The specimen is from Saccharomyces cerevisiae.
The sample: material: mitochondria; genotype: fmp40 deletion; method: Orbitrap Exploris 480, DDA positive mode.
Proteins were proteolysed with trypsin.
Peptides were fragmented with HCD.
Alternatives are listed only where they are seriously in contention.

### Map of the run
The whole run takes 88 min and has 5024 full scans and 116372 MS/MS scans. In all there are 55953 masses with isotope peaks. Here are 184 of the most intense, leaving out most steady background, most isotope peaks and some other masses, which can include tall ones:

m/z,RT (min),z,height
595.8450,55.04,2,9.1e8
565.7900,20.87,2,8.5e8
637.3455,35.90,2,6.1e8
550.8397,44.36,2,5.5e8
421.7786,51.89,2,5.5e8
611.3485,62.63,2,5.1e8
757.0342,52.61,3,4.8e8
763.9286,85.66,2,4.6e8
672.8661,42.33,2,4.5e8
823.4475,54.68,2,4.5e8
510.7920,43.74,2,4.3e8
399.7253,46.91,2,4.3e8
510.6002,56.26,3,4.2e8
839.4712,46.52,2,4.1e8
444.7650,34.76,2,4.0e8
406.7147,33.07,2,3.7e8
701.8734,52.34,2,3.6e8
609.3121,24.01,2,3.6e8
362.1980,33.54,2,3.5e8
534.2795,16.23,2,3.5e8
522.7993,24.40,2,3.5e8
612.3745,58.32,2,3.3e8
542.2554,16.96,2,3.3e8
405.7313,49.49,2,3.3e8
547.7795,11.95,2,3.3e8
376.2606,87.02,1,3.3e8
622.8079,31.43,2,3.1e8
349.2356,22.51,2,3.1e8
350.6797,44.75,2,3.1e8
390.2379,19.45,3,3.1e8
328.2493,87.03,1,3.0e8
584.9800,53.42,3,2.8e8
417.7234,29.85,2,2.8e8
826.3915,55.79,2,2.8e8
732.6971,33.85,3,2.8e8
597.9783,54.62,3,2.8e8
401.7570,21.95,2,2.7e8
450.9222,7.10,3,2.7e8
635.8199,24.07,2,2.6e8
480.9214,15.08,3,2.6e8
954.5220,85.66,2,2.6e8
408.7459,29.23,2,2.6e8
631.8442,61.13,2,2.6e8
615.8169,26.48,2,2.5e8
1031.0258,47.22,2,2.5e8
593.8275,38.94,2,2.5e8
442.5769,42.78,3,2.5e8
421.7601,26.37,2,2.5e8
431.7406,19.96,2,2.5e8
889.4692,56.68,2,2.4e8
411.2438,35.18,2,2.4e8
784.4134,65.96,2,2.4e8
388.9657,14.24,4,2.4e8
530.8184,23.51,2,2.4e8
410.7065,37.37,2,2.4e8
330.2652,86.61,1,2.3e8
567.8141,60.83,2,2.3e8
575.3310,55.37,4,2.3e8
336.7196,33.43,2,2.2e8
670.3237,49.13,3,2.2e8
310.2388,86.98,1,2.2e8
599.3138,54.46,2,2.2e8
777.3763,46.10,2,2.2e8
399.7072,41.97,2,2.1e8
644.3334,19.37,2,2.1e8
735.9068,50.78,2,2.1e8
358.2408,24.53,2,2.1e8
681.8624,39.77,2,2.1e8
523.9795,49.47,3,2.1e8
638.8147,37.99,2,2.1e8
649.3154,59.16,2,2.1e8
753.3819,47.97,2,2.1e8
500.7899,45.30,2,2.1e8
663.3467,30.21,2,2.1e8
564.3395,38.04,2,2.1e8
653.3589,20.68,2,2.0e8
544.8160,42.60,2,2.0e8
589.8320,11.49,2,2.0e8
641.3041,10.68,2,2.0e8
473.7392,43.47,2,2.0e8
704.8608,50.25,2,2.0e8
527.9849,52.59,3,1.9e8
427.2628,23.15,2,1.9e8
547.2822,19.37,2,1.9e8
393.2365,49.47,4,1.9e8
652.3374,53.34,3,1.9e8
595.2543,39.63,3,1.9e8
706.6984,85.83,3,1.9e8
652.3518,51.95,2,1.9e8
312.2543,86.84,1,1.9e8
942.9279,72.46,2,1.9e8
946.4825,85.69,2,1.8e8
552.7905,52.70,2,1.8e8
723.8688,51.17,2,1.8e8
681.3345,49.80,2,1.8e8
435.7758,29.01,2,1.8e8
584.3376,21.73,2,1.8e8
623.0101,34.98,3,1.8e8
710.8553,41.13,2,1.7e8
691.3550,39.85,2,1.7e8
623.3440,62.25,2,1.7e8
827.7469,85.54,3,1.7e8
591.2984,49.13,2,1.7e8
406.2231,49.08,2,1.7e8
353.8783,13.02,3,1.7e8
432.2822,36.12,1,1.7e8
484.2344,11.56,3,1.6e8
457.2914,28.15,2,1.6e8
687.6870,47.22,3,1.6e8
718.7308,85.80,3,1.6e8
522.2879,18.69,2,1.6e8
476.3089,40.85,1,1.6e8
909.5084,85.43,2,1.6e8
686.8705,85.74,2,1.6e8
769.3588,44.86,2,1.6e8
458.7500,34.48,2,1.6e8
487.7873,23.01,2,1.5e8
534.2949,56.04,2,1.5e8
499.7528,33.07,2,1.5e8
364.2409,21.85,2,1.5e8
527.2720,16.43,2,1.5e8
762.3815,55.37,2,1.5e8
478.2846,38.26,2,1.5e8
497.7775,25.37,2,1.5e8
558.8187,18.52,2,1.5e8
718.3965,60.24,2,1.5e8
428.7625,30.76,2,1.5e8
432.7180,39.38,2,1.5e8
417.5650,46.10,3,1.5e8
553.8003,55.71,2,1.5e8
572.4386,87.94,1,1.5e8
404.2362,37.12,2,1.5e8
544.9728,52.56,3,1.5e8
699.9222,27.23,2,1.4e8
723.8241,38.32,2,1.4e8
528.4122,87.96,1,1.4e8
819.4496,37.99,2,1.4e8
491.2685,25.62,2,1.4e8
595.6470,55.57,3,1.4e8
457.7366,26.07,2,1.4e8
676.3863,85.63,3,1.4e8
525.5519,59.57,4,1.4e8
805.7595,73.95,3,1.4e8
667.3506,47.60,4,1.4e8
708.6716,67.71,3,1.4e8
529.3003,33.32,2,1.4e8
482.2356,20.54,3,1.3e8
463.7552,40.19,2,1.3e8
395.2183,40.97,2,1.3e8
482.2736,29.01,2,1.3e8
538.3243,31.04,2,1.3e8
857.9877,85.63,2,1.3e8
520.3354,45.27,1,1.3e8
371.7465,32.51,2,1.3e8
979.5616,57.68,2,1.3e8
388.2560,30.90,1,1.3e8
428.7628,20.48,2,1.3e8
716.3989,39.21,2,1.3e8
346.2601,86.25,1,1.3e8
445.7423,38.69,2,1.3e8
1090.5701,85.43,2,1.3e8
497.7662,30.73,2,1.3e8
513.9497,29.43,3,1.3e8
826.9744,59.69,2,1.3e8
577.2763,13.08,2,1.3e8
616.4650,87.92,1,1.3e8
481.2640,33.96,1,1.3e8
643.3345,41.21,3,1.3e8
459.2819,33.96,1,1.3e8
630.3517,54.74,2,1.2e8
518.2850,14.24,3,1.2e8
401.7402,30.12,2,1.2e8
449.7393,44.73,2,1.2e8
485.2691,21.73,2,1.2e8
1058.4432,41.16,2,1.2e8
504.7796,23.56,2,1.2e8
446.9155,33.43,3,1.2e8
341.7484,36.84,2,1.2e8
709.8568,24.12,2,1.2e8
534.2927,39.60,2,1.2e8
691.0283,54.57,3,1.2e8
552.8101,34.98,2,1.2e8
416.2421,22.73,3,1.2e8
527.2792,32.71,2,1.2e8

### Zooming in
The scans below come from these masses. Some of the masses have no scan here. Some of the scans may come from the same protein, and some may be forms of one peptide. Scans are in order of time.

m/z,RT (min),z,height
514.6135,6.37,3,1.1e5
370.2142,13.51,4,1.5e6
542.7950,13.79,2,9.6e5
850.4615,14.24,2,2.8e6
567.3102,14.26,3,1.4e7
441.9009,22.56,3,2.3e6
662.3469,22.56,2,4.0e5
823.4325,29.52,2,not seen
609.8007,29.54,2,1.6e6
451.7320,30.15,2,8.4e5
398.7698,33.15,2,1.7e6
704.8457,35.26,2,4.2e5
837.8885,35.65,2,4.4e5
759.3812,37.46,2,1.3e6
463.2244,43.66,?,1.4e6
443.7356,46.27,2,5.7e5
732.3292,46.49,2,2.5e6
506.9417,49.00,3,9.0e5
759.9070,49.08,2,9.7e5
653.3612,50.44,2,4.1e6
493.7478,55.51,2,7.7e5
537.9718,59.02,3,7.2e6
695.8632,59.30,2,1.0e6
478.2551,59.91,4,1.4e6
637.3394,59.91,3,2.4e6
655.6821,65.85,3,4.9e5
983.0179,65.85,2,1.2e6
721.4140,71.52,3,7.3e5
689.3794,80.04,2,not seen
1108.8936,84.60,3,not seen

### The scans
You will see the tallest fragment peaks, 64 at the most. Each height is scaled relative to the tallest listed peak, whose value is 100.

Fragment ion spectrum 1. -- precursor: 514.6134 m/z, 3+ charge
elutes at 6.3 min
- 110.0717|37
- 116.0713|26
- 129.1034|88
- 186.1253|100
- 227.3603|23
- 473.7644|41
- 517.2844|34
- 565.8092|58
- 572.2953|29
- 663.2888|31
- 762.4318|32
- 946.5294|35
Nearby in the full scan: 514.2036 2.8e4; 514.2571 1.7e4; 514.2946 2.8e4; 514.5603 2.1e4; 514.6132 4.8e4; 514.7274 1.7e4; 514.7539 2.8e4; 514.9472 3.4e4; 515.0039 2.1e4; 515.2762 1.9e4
Shortlist:
- NVPTPSPSPKPQHR (90%)
Ions assigned: 110.0717 is H immonium; 186.1253 is a2; 473.7644 is y8^2; 517.2844 is y9^2; 565.8092 is y10^2; 762.4318 is y6; 946.5294 is y8

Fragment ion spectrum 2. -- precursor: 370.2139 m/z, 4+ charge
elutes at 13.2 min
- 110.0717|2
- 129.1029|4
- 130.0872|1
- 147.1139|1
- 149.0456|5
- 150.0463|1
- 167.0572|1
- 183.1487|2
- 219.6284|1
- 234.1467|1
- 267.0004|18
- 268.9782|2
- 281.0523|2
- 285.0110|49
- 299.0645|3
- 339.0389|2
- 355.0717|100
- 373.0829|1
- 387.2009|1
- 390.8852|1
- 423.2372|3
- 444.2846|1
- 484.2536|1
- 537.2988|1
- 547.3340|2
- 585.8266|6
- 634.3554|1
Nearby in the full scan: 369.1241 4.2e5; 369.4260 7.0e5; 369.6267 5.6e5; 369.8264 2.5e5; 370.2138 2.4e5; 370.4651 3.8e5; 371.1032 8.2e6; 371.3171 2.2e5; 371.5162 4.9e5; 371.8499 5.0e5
Shortlist:
- IPPPTGRPDKPFR (90%)
Ions assigned: 183.1487 is a2; 390.8852 is y10^3; 423.2372 is y11^3; 537.2988 is y9^2; 547.3340 is y4; 585.8266 is y10^2; 634.3554 is y11^2

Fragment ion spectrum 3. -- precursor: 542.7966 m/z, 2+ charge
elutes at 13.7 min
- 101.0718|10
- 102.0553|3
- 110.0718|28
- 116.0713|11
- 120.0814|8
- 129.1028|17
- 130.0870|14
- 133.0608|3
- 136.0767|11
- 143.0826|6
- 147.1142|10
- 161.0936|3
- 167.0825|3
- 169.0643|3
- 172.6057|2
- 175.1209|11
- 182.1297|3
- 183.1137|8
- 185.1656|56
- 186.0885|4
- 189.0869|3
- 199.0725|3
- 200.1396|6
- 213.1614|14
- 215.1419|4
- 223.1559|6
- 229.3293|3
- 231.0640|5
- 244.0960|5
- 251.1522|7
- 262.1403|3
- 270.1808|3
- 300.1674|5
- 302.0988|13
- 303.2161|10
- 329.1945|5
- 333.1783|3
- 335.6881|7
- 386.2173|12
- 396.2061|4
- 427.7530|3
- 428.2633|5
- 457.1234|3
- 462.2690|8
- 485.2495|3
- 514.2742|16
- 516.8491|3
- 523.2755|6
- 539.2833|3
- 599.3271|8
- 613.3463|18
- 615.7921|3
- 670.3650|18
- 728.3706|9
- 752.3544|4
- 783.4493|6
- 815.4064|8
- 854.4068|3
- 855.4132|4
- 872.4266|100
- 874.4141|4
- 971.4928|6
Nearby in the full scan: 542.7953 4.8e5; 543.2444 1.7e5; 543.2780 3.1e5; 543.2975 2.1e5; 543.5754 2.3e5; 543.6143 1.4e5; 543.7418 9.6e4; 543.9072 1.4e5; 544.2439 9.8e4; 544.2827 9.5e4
Shortlist:
- LVGSDVGQGPR (90%)
Ions assigned: 101.0718 is Q immonium; 175.1209 is y1; 185.1656 is a2; 186.0885 is int GQ; 213.1614 is b2; 270.1808 is b3; 329.1945 is y3; 514.2742 is y5; 613.3463 is y6; 728.3706 is y7; 815.4064 is y8; 854.4068 is y9-H2O; 872.4266 is y9; 971.4928 is y10

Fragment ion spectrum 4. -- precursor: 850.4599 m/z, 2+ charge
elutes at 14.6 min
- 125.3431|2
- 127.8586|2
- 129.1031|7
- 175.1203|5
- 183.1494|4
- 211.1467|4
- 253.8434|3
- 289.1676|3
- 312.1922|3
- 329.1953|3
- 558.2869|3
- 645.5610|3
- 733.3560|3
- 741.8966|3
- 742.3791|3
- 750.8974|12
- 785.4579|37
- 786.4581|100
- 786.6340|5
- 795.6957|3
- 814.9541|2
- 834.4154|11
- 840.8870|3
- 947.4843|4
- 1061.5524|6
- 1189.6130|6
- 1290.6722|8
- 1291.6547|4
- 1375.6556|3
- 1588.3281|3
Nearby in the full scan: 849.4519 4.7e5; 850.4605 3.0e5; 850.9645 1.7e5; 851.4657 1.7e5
Shortlist:
- AKPLTQNITGTANTNR (99%)
Ions assigned: 175.1203 is y1; 289.1676 is y2; 733.3560 is y7; 741.8966 is y14-H2O^2; 742.3791 is y14-NH3^2; 750.8974 is y14^2; 814.9541 is y15^2; 834.4154 is y8; 947.4843 is y9; 1061.5524 is y10; 1189.6130 is y11; 1290.6722 is y12

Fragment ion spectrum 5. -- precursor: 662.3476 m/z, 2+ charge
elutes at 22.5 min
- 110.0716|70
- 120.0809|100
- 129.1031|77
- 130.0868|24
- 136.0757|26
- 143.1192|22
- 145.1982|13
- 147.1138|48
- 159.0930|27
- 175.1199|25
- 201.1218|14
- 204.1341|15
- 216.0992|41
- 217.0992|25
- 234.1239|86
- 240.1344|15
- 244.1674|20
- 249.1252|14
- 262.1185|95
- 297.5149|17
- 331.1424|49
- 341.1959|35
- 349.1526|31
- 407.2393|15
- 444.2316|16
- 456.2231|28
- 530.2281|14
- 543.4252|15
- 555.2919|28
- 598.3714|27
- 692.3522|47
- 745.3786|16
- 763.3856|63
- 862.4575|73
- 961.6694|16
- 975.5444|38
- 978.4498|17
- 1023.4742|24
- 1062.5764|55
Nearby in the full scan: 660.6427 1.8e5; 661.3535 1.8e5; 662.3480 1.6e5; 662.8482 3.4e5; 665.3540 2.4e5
Shortlist:
- NFSIVAHVDHGK (99%)
Ions assigned: 110.0716 is H immonium; 120.0809 is F immonium; 129.1031 is y1-H2O; 130.0868 is y1-NH3; 147.1138 is y1; 204.1341 is y2; 234.1239 is a2; 262.1185 is b2; 331.1424 is b3-H2O; 341.1959 is y3; 349.1526 is b3; 407.2393 is int VAHV; 444.2316 is b4-H2O; 456.2231 is y4; 555.2919 is y5; 692.3522 is y6; 745.3786 is y7-H2O; 763.3856 is y7; 862.4575 is y8; 975.5444 is y9; 1062.5764 is y10

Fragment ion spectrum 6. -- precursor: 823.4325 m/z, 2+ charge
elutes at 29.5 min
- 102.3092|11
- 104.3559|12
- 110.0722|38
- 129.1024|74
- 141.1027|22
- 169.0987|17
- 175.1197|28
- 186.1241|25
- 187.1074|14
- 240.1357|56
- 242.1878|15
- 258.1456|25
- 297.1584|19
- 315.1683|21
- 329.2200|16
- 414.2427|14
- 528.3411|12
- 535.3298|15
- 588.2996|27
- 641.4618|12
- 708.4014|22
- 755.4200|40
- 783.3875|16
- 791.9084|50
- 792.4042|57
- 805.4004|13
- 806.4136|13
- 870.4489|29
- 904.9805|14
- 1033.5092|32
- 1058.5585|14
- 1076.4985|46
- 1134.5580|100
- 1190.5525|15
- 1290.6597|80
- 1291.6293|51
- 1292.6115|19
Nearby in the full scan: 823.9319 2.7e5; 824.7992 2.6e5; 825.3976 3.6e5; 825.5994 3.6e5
Shortlist:
- KLITNPDEFPDGATK (90%)
Ions assigned: 129.1024 is y1-H2O; 242.1878 is b2; 588.2996 is y6; 1058.5585 is b9; 1076.4985 is y10; 1190.5525 is y11

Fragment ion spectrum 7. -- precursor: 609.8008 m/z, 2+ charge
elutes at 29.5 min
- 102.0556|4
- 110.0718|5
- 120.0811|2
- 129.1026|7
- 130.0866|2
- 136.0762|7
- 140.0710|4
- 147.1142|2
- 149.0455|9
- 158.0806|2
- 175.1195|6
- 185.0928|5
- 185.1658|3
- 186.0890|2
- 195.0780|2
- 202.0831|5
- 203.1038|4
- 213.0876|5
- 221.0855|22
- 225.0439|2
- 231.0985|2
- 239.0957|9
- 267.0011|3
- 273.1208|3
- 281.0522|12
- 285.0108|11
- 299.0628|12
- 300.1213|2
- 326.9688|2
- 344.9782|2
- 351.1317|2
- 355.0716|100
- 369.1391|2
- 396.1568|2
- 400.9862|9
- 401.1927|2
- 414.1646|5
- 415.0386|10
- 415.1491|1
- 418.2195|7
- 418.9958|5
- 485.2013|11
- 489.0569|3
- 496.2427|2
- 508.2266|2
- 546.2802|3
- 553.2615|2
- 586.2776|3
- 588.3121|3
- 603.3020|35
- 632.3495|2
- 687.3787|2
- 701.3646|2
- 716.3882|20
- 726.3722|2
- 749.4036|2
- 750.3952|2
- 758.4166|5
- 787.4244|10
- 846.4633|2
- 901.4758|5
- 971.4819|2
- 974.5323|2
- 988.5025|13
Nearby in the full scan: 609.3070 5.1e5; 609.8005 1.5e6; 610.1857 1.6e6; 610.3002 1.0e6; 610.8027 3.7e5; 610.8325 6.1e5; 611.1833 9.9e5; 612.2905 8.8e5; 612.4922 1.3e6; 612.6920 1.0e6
Shortlist:
- ETSNALGQGWR (99%)
Ions assigned: 102.0556 is a1; 175.1195 is y1; 203.1038 is a2; 213.0876 is b2-H2O; 231.0985 is b2; 273.1208 is int SNA; 300.1213 is b3-H2O; 401.1927 is y3-NH3; 414.1646 is b4-H2O; 415.1491 is b4-NH3; 418.2195 is y3; 485.2013 is b5-H2O; 546.2802 is y4; 586.2776 is y5-NH3; 603.3020 is y5; 716.3882 is y6; 787.4244 is y7; 901.4758 is y8; 971.4819 is y9-NH3; 988.5025 is y9

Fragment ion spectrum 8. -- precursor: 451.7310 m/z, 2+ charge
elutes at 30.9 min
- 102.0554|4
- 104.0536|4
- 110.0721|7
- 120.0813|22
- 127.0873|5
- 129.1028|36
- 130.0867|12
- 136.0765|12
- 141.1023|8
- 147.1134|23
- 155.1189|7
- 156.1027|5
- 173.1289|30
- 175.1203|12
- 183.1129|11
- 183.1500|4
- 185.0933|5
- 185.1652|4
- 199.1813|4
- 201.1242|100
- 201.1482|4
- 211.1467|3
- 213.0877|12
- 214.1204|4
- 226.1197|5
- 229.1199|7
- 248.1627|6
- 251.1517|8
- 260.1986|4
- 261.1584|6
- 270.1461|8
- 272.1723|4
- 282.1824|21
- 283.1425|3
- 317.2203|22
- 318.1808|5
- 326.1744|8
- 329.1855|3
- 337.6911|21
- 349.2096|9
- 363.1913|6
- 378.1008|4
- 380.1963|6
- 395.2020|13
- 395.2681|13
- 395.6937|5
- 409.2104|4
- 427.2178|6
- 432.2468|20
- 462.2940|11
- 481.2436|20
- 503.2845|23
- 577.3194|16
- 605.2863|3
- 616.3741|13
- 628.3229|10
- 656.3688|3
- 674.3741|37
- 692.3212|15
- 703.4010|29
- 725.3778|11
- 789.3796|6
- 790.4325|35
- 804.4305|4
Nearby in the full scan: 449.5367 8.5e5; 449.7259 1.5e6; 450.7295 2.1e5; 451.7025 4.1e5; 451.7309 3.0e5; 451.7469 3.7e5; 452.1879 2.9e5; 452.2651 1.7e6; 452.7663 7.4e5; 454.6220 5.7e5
Shortlist:
- LPSM(+15.99)WPR (90%)
Ions assigned: 104.0536 is M immonium; 175.1203 is y1; 183.1500 is a2; 211.1467 is b2; 272.1723 is y2; 605.2863 is y4; 628.3229 is y5-CH4SO; 692.3212 is y5; 725.3778 is y6-CH4SO; 789.3796 is y6
Likely interfering peptide: DIPDLTTK (2+), giving 147.1134 is y1; 229.1199 is b2; 248.1627 is y2; 326.1744 is b3; 349.2096 is y3; 462.2940 is y4; 577.3194 is y5; 674.3741 is y6

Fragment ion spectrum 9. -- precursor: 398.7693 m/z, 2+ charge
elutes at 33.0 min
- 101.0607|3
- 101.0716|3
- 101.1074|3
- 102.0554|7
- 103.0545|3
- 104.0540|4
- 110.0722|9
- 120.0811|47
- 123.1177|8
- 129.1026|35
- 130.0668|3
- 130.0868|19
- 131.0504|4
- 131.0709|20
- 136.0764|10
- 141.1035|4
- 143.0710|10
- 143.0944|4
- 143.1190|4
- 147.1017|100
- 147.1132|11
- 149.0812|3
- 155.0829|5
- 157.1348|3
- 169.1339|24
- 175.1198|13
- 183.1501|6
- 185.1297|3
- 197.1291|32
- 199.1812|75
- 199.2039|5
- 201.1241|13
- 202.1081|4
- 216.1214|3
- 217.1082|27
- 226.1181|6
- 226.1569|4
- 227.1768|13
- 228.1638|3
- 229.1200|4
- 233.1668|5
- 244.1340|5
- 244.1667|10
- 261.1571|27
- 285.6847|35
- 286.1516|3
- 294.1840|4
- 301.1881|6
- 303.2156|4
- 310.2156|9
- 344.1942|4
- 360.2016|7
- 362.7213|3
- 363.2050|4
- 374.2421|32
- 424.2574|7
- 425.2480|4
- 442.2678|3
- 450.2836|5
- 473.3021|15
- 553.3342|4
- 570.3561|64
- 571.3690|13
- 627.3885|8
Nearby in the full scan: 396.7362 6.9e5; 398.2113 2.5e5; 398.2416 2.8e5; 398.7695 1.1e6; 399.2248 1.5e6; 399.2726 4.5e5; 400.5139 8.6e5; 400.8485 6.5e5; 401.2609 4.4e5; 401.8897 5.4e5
Shortlist:
- LIPVINK (98%)
Ions assigned: 101.1074 is K immonium; 129.1026 is y1-H2O; 130.0868 is y1-NH3; 147.1132 is y1; 199.1812 is a2; 227.1768 is b2; 244.1340 is y2-NH3; 261.1571 is y2; 285.6847 is y5^2; 310.2156 is int IPV; 374.2421 is y3; 424.2574 is int PVIN; 473.3021 is y4; 553.3342 is y5-NH3; 570.3561 is y5

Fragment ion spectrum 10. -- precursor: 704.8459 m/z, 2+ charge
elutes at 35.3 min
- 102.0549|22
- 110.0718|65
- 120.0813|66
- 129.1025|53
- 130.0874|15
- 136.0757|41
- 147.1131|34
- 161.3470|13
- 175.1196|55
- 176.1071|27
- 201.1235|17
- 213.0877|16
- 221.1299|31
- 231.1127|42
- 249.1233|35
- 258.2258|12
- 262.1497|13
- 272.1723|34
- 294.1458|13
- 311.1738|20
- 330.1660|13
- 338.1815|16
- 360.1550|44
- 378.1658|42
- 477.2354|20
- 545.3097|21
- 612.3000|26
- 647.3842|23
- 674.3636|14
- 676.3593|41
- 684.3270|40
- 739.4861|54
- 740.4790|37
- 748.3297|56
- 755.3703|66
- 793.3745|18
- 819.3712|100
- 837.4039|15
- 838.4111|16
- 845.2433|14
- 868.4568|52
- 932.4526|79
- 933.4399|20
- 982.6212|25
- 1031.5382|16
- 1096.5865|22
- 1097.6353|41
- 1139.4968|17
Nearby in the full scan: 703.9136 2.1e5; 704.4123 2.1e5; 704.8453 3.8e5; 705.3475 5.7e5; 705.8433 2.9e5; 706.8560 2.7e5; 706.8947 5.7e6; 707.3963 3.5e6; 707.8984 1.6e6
Shortlist:
- FTEVLAAEM(+15.99)EPR (99%)
Ions assigned: 102.0549 is E immonium; 120.0813 is F immonium; 175.1196 is y1; 221.1299 is a2; 231.1127 is b2-H2O; 249.1233 is b2; 272.1723 is y2; 330.1660 is int TEV; 360.1550 is b3-H2O; 378.1658 is b3; 477.2354 is b4; 748.3297 is y6; 755.3703 is y7-CH4SO; 819.3712 is y7; 868.4568 is y8-CH4SO; 932.4526 is y8

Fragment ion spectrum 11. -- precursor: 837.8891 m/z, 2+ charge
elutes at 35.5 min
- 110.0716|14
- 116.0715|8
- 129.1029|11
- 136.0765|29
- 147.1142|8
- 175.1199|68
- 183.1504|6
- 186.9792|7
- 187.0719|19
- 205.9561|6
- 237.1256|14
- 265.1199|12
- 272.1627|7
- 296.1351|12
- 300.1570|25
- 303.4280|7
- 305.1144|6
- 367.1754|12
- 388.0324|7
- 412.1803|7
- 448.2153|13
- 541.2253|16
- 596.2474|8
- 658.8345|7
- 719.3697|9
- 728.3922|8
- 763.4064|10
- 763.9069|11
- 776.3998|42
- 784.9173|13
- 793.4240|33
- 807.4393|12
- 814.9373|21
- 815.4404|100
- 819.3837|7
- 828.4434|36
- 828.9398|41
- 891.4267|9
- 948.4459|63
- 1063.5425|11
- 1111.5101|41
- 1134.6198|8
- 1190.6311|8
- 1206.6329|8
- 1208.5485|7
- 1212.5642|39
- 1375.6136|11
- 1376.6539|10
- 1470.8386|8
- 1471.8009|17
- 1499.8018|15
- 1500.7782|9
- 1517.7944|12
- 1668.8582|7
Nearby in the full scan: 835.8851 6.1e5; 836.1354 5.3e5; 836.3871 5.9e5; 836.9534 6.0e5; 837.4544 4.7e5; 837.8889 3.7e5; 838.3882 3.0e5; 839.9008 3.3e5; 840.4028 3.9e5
Shortlist:
- GEIYTYGDGSAISADR (99%)
Ions assigned: 136.0765 is Y immonium; 175.1199 is y1; 187.0719 is b2; 272.1627 is a3; 300.1570 is b3; 448.2153 is y4; 719.3697 is y7; 776.3998 is y8; 891.4267 is y9; 948.4459 is y10; 1111.5101 is y11; 1212.5642 is y12; 1375.6136 is y13

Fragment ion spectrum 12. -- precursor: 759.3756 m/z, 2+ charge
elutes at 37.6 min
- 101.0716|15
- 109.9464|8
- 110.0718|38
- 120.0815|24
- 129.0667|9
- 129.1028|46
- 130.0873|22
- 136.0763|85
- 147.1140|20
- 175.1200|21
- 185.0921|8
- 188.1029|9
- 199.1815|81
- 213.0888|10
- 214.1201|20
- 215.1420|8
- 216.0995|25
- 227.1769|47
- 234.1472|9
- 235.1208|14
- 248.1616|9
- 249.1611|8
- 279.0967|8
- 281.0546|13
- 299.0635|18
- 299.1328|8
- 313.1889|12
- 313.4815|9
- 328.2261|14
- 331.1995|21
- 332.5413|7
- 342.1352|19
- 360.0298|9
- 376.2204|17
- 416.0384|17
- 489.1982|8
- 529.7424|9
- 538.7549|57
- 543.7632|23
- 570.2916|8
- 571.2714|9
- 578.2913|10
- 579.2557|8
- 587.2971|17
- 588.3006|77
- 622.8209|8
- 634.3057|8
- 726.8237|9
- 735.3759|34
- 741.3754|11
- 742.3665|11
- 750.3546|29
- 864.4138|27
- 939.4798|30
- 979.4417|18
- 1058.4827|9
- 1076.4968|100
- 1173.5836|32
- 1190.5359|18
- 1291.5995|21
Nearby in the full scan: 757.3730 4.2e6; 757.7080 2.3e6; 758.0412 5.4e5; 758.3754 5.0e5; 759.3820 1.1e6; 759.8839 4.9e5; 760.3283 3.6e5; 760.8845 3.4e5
Relative to scan 6, the neutral mass is about 128.11 Da lighter. Shared peaks include that scan's y6, y10 and y11.
Shortlist:
- LITNPDEFPDGATK (90%)
Ions assigned: 101.0716 is int GA-CO; 120.0815 is F immonium; 129.0667 is int GA; 129.1028 is y1-H2O; 130.0873 is y1-NH3; 147.1140 is y1; 185.0921 is int PD-CO; 188.1029 is int TN-CO; 199.1815 is a2; 213.0888 is int PD; 215.1420 is int IT; 216.0995 is int TN; 227.1769 is b2; 248.1616 is y2; 328.2261 is b3; 376.2204 is y4; 489.1982 is int PDEF; 529.7424 is y10-H2O^2; 538.7549 is y10^2; 570.2916 is y6-H2O; 571.2714 is y6-NH3; 588.3006 is y6; 735.3759 is y7; 864.4138 is y8; 979.4417 is y9; 1058.4827 is y10-H2O; 1076.4968 is y10; 1190.5359 is y11; 1291.5995 is y12

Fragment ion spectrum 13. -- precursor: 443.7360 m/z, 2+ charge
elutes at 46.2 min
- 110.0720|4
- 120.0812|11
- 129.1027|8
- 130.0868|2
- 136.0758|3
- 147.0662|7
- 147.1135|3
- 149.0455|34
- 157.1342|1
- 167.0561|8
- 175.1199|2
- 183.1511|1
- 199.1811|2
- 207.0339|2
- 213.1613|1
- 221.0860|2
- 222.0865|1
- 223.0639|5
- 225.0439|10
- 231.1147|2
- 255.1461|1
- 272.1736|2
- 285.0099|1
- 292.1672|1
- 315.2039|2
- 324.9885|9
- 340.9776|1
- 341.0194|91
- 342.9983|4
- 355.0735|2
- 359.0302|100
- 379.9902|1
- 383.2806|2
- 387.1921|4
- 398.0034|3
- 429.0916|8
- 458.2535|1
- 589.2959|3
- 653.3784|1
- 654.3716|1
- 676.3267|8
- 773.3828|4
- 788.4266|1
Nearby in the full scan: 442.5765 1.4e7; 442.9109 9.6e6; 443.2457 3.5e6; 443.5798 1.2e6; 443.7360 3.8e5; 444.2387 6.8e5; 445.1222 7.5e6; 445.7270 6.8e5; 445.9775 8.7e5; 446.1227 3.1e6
Relative to scan 8, the neutral mass is about 15.99 Da lighter. The peaks in common include scan 8's y1 and y2. Moved by the same mass: scan 8's y4 to 589.2959, y5 to 676.3267, y6 to 773.3828.
Shortlist:
- LPSMWPR (90%)
Ions assigned: 175.1199 is y1; 183.1511 is a2; 255.1461 is y2-NH3; 272.1736 is y2; 387.1921 is y6^2; 458.2535 is y3; 589.2959 is y4; 676.3267 is y5; 773.3828 is y6

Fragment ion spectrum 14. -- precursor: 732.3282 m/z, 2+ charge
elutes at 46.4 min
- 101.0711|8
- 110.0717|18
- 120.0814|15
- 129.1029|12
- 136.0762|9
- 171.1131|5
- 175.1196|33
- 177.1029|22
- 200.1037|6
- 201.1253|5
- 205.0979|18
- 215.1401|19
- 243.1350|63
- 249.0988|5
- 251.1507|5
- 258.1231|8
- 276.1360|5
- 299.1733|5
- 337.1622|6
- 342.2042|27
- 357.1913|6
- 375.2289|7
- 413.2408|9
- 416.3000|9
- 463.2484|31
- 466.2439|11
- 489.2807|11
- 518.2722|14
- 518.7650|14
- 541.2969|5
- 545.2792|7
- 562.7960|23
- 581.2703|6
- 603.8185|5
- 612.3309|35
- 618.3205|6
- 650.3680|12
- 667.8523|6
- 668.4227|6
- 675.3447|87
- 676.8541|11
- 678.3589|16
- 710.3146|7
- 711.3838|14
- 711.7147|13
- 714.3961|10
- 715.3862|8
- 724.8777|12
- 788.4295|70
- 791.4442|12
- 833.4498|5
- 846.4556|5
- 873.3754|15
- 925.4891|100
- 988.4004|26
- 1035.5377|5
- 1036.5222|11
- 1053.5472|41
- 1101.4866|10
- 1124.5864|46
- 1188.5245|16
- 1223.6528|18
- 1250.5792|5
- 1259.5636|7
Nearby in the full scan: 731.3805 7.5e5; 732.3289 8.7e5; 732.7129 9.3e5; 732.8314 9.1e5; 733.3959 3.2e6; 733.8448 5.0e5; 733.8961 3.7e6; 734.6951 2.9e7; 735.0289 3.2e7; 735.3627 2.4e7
Shortlist:
- GFASLDYEDAGYR (99%)
Ions assigned: 120.0814 is F immonium; 136.0762 is Y immonium; 175.1196 is y1; 177.1029 is a2; 205.0979 is b2; 258.1231 is b3-H2O; 276.1360 is b3; 466.2439 is y4; 581.2703 is y5; 710.3146 is y6; 873.3754 is y7; 988.4004 is y8; 1101.4866 is y9; 1188.5245 is y10; 1259.5636 is y11

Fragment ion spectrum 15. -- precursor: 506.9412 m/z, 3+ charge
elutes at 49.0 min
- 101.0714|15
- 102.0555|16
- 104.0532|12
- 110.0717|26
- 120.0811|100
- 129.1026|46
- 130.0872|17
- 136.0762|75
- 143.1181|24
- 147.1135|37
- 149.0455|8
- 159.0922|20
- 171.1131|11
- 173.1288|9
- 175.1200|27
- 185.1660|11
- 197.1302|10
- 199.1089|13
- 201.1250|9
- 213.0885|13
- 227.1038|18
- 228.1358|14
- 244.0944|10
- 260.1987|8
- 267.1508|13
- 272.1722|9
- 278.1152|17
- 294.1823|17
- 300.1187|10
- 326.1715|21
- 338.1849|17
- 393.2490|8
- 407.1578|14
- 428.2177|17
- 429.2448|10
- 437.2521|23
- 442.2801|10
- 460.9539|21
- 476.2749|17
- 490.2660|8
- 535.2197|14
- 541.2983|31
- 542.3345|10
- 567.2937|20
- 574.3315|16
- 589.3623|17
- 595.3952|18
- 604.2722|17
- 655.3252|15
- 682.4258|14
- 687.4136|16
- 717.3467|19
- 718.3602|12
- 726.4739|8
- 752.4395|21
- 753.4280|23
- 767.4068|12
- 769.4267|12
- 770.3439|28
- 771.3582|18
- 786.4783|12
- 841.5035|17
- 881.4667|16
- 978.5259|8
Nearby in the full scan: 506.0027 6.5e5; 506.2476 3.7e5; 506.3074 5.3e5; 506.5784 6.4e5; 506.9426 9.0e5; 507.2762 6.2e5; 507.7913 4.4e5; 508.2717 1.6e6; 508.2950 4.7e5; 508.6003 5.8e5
Shortlist:
- KSPDLPEYLDTIK (99%)
Ions assigned: 102.0555 is E immonium; 129.1026 is y1-H2O; 130.0872 is y1-NH3; 136.0762 is Y immonium; 147.1135 is y1; 199.1089 is b2-NH3; 260.1987 is y2; 300.1187 is int SPD; 326.1715 is int PDL; 428.2177 is b4; 476.2749 is y4; 541.2983 is b5; 589.3623 is y5; 767.4068 is b7; 881.4667 is y7; 978.5259 is y8

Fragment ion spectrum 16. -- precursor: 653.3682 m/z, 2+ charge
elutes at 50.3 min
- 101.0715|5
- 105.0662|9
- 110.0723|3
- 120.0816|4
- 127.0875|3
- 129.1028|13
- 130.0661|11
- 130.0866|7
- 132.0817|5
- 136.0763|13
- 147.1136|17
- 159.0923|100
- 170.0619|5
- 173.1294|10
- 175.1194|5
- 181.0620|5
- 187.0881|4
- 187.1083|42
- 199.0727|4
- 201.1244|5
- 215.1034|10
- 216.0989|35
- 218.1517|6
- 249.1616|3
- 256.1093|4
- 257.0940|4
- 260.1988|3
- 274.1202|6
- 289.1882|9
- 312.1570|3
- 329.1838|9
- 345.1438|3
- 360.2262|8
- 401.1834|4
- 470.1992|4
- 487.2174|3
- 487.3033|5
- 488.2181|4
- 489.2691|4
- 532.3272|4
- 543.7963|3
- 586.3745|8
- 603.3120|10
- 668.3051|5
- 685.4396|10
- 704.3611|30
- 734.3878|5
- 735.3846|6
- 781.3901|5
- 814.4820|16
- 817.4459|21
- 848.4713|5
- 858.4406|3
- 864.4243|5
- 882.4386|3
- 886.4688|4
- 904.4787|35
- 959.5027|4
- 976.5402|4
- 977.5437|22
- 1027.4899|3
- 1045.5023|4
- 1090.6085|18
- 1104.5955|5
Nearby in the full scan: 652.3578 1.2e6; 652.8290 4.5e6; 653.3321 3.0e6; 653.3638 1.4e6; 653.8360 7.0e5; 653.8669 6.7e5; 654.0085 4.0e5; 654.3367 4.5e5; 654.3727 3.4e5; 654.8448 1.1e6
Shortlist:
- SQLYEVVIQAR (99%)
Ions assigned: 101.0715 is Q immonium; 136.0763 is Y immonium; 175.1194 is y1; 199.0727 is b2-NH3; 216.0989 is b2; 312.1570 is b3-NH3; 329.1838 is b3; 487.3033 is y4; 489.2691 is y8^2; 586.3745 is y5; 685.4396 is y6; 814.4820 is y7; 977.5437 is y8

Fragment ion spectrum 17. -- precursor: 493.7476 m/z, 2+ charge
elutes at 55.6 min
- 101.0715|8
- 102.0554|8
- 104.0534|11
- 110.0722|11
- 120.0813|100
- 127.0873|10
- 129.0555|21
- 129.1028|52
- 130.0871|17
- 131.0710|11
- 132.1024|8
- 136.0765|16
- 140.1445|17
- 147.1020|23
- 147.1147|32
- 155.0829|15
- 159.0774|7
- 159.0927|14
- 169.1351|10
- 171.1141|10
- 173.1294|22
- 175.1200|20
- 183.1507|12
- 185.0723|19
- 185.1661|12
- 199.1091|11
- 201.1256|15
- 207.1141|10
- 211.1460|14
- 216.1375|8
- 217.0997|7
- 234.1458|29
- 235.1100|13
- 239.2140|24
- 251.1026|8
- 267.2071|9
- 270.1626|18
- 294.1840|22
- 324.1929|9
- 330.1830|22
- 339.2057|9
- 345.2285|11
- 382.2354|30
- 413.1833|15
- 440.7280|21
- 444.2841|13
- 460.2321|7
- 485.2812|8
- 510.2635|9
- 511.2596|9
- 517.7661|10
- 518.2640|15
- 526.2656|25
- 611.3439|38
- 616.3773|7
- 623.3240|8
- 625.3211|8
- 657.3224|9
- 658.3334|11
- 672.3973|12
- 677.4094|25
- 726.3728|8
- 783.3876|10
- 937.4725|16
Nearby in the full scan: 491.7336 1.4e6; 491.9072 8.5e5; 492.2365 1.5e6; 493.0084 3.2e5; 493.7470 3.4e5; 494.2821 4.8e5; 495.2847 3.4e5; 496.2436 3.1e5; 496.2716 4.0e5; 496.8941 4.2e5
Shortlist:
- AYLEESFK (95%)
Ions assigned: 102.0554 is E immonium; 120.0813 is F immonium; 129.1028 is y1-H2O; 130.0871 is y1-NH3; 136.0765 is Y immonium; 147.1147 is y1; 207.1141 is a2; 217.0997 is b2-H2O; 235.1100 is b2; 294.1840 is y2; 330.1830 is b3-H2O; 510.2635 is y4

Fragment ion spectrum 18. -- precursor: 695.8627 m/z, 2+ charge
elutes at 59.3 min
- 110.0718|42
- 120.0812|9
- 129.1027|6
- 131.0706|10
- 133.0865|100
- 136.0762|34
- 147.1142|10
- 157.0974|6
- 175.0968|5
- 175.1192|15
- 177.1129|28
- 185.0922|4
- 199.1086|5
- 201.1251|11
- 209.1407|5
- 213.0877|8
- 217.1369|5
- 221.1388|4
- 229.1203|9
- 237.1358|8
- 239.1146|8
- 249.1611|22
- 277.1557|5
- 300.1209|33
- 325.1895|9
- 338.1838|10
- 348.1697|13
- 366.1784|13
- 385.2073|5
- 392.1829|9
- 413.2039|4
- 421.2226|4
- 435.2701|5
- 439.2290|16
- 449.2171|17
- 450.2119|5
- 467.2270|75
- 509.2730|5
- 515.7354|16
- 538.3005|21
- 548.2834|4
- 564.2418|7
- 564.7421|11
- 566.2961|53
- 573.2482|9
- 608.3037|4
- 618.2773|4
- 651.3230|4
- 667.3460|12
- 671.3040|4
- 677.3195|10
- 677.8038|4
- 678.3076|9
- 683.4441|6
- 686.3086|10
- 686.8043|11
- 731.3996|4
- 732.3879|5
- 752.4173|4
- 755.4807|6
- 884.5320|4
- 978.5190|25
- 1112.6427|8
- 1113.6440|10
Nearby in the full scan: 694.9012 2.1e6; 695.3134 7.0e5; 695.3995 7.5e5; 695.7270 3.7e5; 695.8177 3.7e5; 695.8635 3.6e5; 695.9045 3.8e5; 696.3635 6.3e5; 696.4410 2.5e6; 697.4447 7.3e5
Against scan 15, this peptide measures about 128.09 Da lighter. Shared peaks include scan 15's y1 and y8. Shifted by that mass: scan 15's b4 to 300.1209 (b3 here), b5 to 413.2039 (b4 here).
Shortlist:
- SPDLPEYLDTIK (90%)
Ions assigned: 129.1027 is y1-H2O; 136.0762 is Y immonium; 147.1142 is y1; 157.0974 is a2; 185.0922 is b2; 300.1209 is b3; 385.2073 is a4; 413.2039 is b4; 752.4173 is y6; 978.5190 is y8

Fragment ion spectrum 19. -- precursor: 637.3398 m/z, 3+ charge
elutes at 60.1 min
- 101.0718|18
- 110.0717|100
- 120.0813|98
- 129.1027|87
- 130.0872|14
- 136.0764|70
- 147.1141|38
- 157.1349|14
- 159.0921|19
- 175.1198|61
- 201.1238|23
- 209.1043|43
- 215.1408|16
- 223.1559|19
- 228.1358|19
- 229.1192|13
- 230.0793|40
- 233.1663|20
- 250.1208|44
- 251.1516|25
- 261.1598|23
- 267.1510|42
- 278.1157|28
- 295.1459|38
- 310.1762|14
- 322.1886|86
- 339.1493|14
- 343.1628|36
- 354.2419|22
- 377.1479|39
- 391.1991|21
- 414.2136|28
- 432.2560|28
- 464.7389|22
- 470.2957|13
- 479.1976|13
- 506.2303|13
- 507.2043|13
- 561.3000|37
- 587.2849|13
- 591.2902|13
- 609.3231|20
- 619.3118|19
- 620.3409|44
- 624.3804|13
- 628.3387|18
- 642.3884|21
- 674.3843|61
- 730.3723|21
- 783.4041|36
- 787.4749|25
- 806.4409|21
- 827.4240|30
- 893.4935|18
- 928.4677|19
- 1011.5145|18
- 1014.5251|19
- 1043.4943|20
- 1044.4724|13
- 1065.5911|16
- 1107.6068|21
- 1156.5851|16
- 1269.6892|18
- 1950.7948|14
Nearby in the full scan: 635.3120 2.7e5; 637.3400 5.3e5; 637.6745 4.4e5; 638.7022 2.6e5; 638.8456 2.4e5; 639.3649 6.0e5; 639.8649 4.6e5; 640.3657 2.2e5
Shortlist:
- NYLLHLIDTPGHVDFR (99%)
Ions assigned: 110.0717 is H immonium; 120.0813 is F immonium; 136.0764 is Y immonium; 175.1198 is y1; 250.1208 is a2; 278.1157 is b2; 322.1886 is y2; 391.1991 is b3; 414.2136 is y7^2; 464.7389 is y8^2; 730.3723 is y6; 827.4240 is y7; 928.4677 is y8; 1043.4943 is y9; 1156.5851 is y10

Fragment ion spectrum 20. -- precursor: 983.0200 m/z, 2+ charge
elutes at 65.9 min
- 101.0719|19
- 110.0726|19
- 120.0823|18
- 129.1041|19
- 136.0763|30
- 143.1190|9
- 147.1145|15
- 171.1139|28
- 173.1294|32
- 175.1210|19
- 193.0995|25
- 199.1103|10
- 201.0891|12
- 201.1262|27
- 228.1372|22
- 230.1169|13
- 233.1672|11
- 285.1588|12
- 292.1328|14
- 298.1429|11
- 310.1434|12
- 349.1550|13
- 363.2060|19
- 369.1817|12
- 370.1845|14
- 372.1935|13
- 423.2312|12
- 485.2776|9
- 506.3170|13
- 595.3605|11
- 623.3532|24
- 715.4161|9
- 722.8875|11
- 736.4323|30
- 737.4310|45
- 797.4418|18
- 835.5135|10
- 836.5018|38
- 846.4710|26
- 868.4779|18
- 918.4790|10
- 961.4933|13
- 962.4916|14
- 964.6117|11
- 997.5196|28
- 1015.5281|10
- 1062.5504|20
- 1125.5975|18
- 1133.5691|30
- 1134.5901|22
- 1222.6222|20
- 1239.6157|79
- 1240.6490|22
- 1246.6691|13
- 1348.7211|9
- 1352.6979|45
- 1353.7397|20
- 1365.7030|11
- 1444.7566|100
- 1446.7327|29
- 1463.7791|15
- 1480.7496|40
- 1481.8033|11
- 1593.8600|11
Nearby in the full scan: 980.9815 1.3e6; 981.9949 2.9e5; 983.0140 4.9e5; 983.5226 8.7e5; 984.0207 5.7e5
Shortlist:
- TVGNIQINQEAYQAFLR (99%)
Ions assigned: 101.0719 is Q immonium; 120.0823 is F immonium; 136.0763 is Y immonium; 173.1294 is a2; 175.1210 is y1; 201.1262 is b2; 285.1588 is int GNI; 372.1935 is b4; 485.2776 is b5; 506.3170 is y4; 797.4418 is y6; 868.4779 is y7; 997.5196 is y8; 1125.5975 is y9; 1239.6157 is y10; 1352.6979 is y11; 1480.7496 is y12; 1593.8600 is y13

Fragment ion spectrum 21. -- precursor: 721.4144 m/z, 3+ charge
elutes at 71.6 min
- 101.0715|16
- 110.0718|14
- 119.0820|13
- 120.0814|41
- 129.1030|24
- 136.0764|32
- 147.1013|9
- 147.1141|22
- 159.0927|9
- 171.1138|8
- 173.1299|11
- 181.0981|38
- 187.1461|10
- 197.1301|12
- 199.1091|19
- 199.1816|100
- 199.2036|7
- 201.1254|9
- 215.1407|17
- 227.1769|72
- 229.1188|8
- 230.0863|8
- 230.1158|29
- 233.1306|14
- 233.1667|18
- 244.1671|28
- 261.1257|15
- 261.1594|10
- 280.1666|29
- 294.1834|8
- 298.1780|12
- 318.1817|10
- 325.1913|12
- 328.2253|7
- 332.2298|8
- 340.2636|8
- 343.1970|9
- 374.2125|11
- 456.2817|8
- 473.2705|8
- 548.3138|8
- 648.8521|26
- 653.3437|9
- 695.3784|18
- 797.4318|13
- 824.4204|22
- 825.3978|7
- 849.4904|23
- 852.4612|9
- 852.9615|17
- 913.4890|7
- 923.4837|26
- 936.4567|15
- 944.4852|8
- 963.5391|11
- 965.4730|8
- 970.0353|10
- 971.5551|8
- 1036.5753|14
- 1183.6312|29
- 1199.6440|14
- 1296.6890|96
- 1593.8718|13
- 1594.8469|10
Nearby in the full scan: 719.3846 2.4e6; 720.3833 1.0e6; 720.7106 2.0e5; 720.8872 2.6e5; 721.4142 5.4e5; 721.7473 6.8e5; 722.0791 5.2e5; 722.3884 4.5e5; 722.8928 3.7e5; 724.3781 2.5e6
Shortlist:
- LIITQPTVPYLVEFTDGKK (99%)
Ions assigned: 101.0715 is Q immonium; 120.0814 is F immonium; 129.1030 is y1-H2O; 136.0764 is Y immonium; 147.1141 is y1; 171.1138 is int PT-CO; 173.1299 is int TV-CO; 181.0981 is int PT-H2O; 187.1461 is int IT-CO; 197.1301 is int VP; 199.1091 is int PT; 199.1816 is a2; 201.1254 is int TV; 215.1407 is int IT; 227.1769 is b2; 229.1188 is int VE; 230.1158 is int TQ; 233.1306 is int PY-CO; 261.1257 is int PY; 280.1666 is int PTV-H2O; 298.1780 is int PTV; 328.2253 is int IIT; 332.2298 is y3; 340.2636 is b3; 374.2125 is int PYL; 456.2817 is int IITQ; 548.3138 is y5; 648.8521 is y11^2; 695.3784 is y6; 797.4318 is y14^2; 824.4204 is y7; 852.4612 is y15-H2O^2; 852.9615 is y15-NH3^2; 923.4837 is y8; 1036.5753 is y9; 1199.6440 is y10; 1296.6890 is y11; 1593.8718 is y14
Likely interfering peptide: LFGYNPVVFYPK (2+), giving 244.1671 is y2; 261.1594 is b2; 318.1817 is b3; 849.4904 is y7; 963.5391 is y8; 1183.6312 is y10

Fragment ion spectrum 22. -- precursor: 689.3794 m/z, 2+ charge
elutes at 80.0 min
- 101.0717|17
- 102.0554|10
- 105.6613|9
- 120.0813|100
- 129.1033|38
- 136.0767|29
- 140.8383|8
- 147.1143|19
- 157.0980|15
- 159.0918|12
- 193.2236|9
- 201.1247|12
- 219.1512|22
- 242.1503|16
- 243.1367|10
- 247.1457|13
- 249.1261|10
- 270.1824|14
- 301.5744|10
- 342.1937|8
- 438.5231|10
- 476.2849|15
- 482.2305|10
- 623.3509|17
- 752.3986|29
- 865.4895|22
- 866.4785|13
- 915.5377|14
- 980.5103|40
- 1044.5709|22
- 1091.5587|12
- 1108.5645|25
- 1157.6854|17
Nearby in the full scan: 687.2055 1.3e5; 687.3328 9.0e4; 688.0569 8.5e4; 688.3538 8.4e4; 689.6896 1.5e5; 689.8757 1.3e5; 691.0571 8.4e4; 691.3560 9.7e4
Shortlist:
- GVLQDLEFSITR (90%)
Ions assigned: 101.0717 is Q immonium; 102.0554 is E immonium; 120.0813 is F immonium; 129.1033 is a2; 157.0980 is b2; 201.1247 is int SI; 242.1503 is int LQ; 243.1367 is int LE; 270.1824 is b3; 476.2849 is y4; 623.3509 is y5; 752.3986 is y6; 865.4895 is y7; 980.5103 is y8; 1108.5645 is y9

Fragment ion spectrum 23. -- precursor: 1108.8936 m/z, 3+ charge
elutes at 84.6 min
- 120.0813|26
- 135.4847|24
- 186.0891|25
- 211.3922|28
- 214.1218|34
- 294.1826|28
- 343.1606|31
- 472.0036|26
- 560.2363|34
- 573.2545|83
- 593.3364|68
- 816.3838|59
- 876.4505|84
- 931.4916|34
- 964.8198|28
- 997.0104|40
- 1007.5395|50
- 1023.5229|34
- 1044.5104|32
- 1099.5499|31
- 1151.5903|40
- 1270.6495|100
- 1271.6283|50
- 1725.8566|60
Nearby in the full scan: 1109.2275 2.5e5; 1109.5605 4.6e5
Shortlist:
- VNETEVLPGFEEQKPMVFVGAFPADGIEFK (90%)
Ions assigned: 120.0813 is F immonium; 214.1218 is b2; 294.1826 is y2; 343.1606 is b3; 560.2363 is int PGFEE; 573.2545 is b5; 593.3364 is y5; 876.4505 is y8; 1023.5229 is y9; 1151.5903 is y11; 1270.6495 is y23^2

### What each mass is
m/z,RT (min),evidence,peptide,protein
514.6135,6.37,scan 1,NVPTPSPSPKPQHR,ELO2
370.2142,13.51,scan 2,IPPPTGRPDKPFR,GUF1
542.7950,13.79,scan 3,LVGSDVGQGPR,PMT2
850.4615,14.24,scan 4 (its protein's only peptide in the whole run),AKPLTQNITGTANTNR,MRPL38 (rests on one peptide)
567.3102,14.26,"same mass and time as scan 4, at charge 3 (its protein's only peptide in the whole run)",AKPLTQNITGTANTNR,MRPL38 (rests on one peptide)
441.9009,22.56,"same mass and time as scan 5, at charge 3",NFSIVAHVDHGK,GUF1
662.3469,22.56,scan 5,NFSIVAHVDHGK,GUF1
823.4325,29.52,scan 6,KLITNPDEFPDGATK,GUF1
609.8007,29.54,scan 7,ETSNALGQGWR,GUF1
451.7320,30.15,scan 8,LPSM(+15.99)WPR,MMM1
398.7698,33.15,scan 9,LIPVINK,GUF1
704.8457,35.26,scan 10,FTEVLAAEM(+15.99)EPR,OAR1
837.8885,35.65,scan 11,GEIYTYGDGSAISADR,YKL187C
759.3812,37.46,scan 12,LITNPDEFPDGATK,GUF1
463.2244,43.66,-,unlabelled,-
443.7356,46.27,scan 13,LPSMWPR,MMM1
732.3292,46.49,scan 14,GFASLDYEDAGYR,GUF1
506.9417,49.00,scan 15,KSPDLPEYLDTIK,MMM1
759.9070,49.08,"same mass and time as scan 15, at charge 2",KSPDLPEYLDTIK,MMM1
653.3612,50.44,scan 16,SQLYEVVIQAR,GUF1
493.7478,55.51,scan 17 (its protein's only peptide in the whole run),AYLEESFK,DUG2 (rests on one peptide)
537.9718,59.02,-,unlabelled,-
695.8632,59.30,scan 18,SPDLPEYLDTIK,MMM1
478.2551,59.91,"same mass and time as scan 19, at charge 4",NYLLHLIDTPGHVDFR,GUF1
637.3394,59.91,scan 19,NYLLHLIDTPGHVDFR,GUF1
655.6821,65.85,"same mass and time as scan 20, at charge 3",TVGNIQINQEAYQAFLR,GUF1
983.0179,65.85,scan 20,TVGNIQINQEAYQAFLR,GUF1
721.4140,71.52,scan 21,LIITQPTVPYLVEFTDGKK,GUF1
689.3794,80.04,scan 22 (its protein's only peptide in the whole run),GVLQDLEFSITR,MFM1 (rests on one peptide)
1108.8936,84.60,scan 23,VNETEVLPGFEEQKPMVFVGAFPADGIEFK,GUF1

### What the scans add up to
- Scans 2, 5, 6, 7, 9, 12, 14, 16, 19, 20, 21 and 23: 12 peptides of Translation factor GUF1, mitochondrial (GUF1, P46943). These scans cover residues 48-59, 113-128, 169-175, 224-236, 324-353, 374-384, 408-441, 515-527, 572-582 and 628-644 of its 645 residues.
- Scans 8, 13, 15 and 18: 3 peptides of Maintenance of mitochondrial morphology protein 1 (MMM1, P41800). These scans cover residues 233-245 and 408-414 of its 426 residues.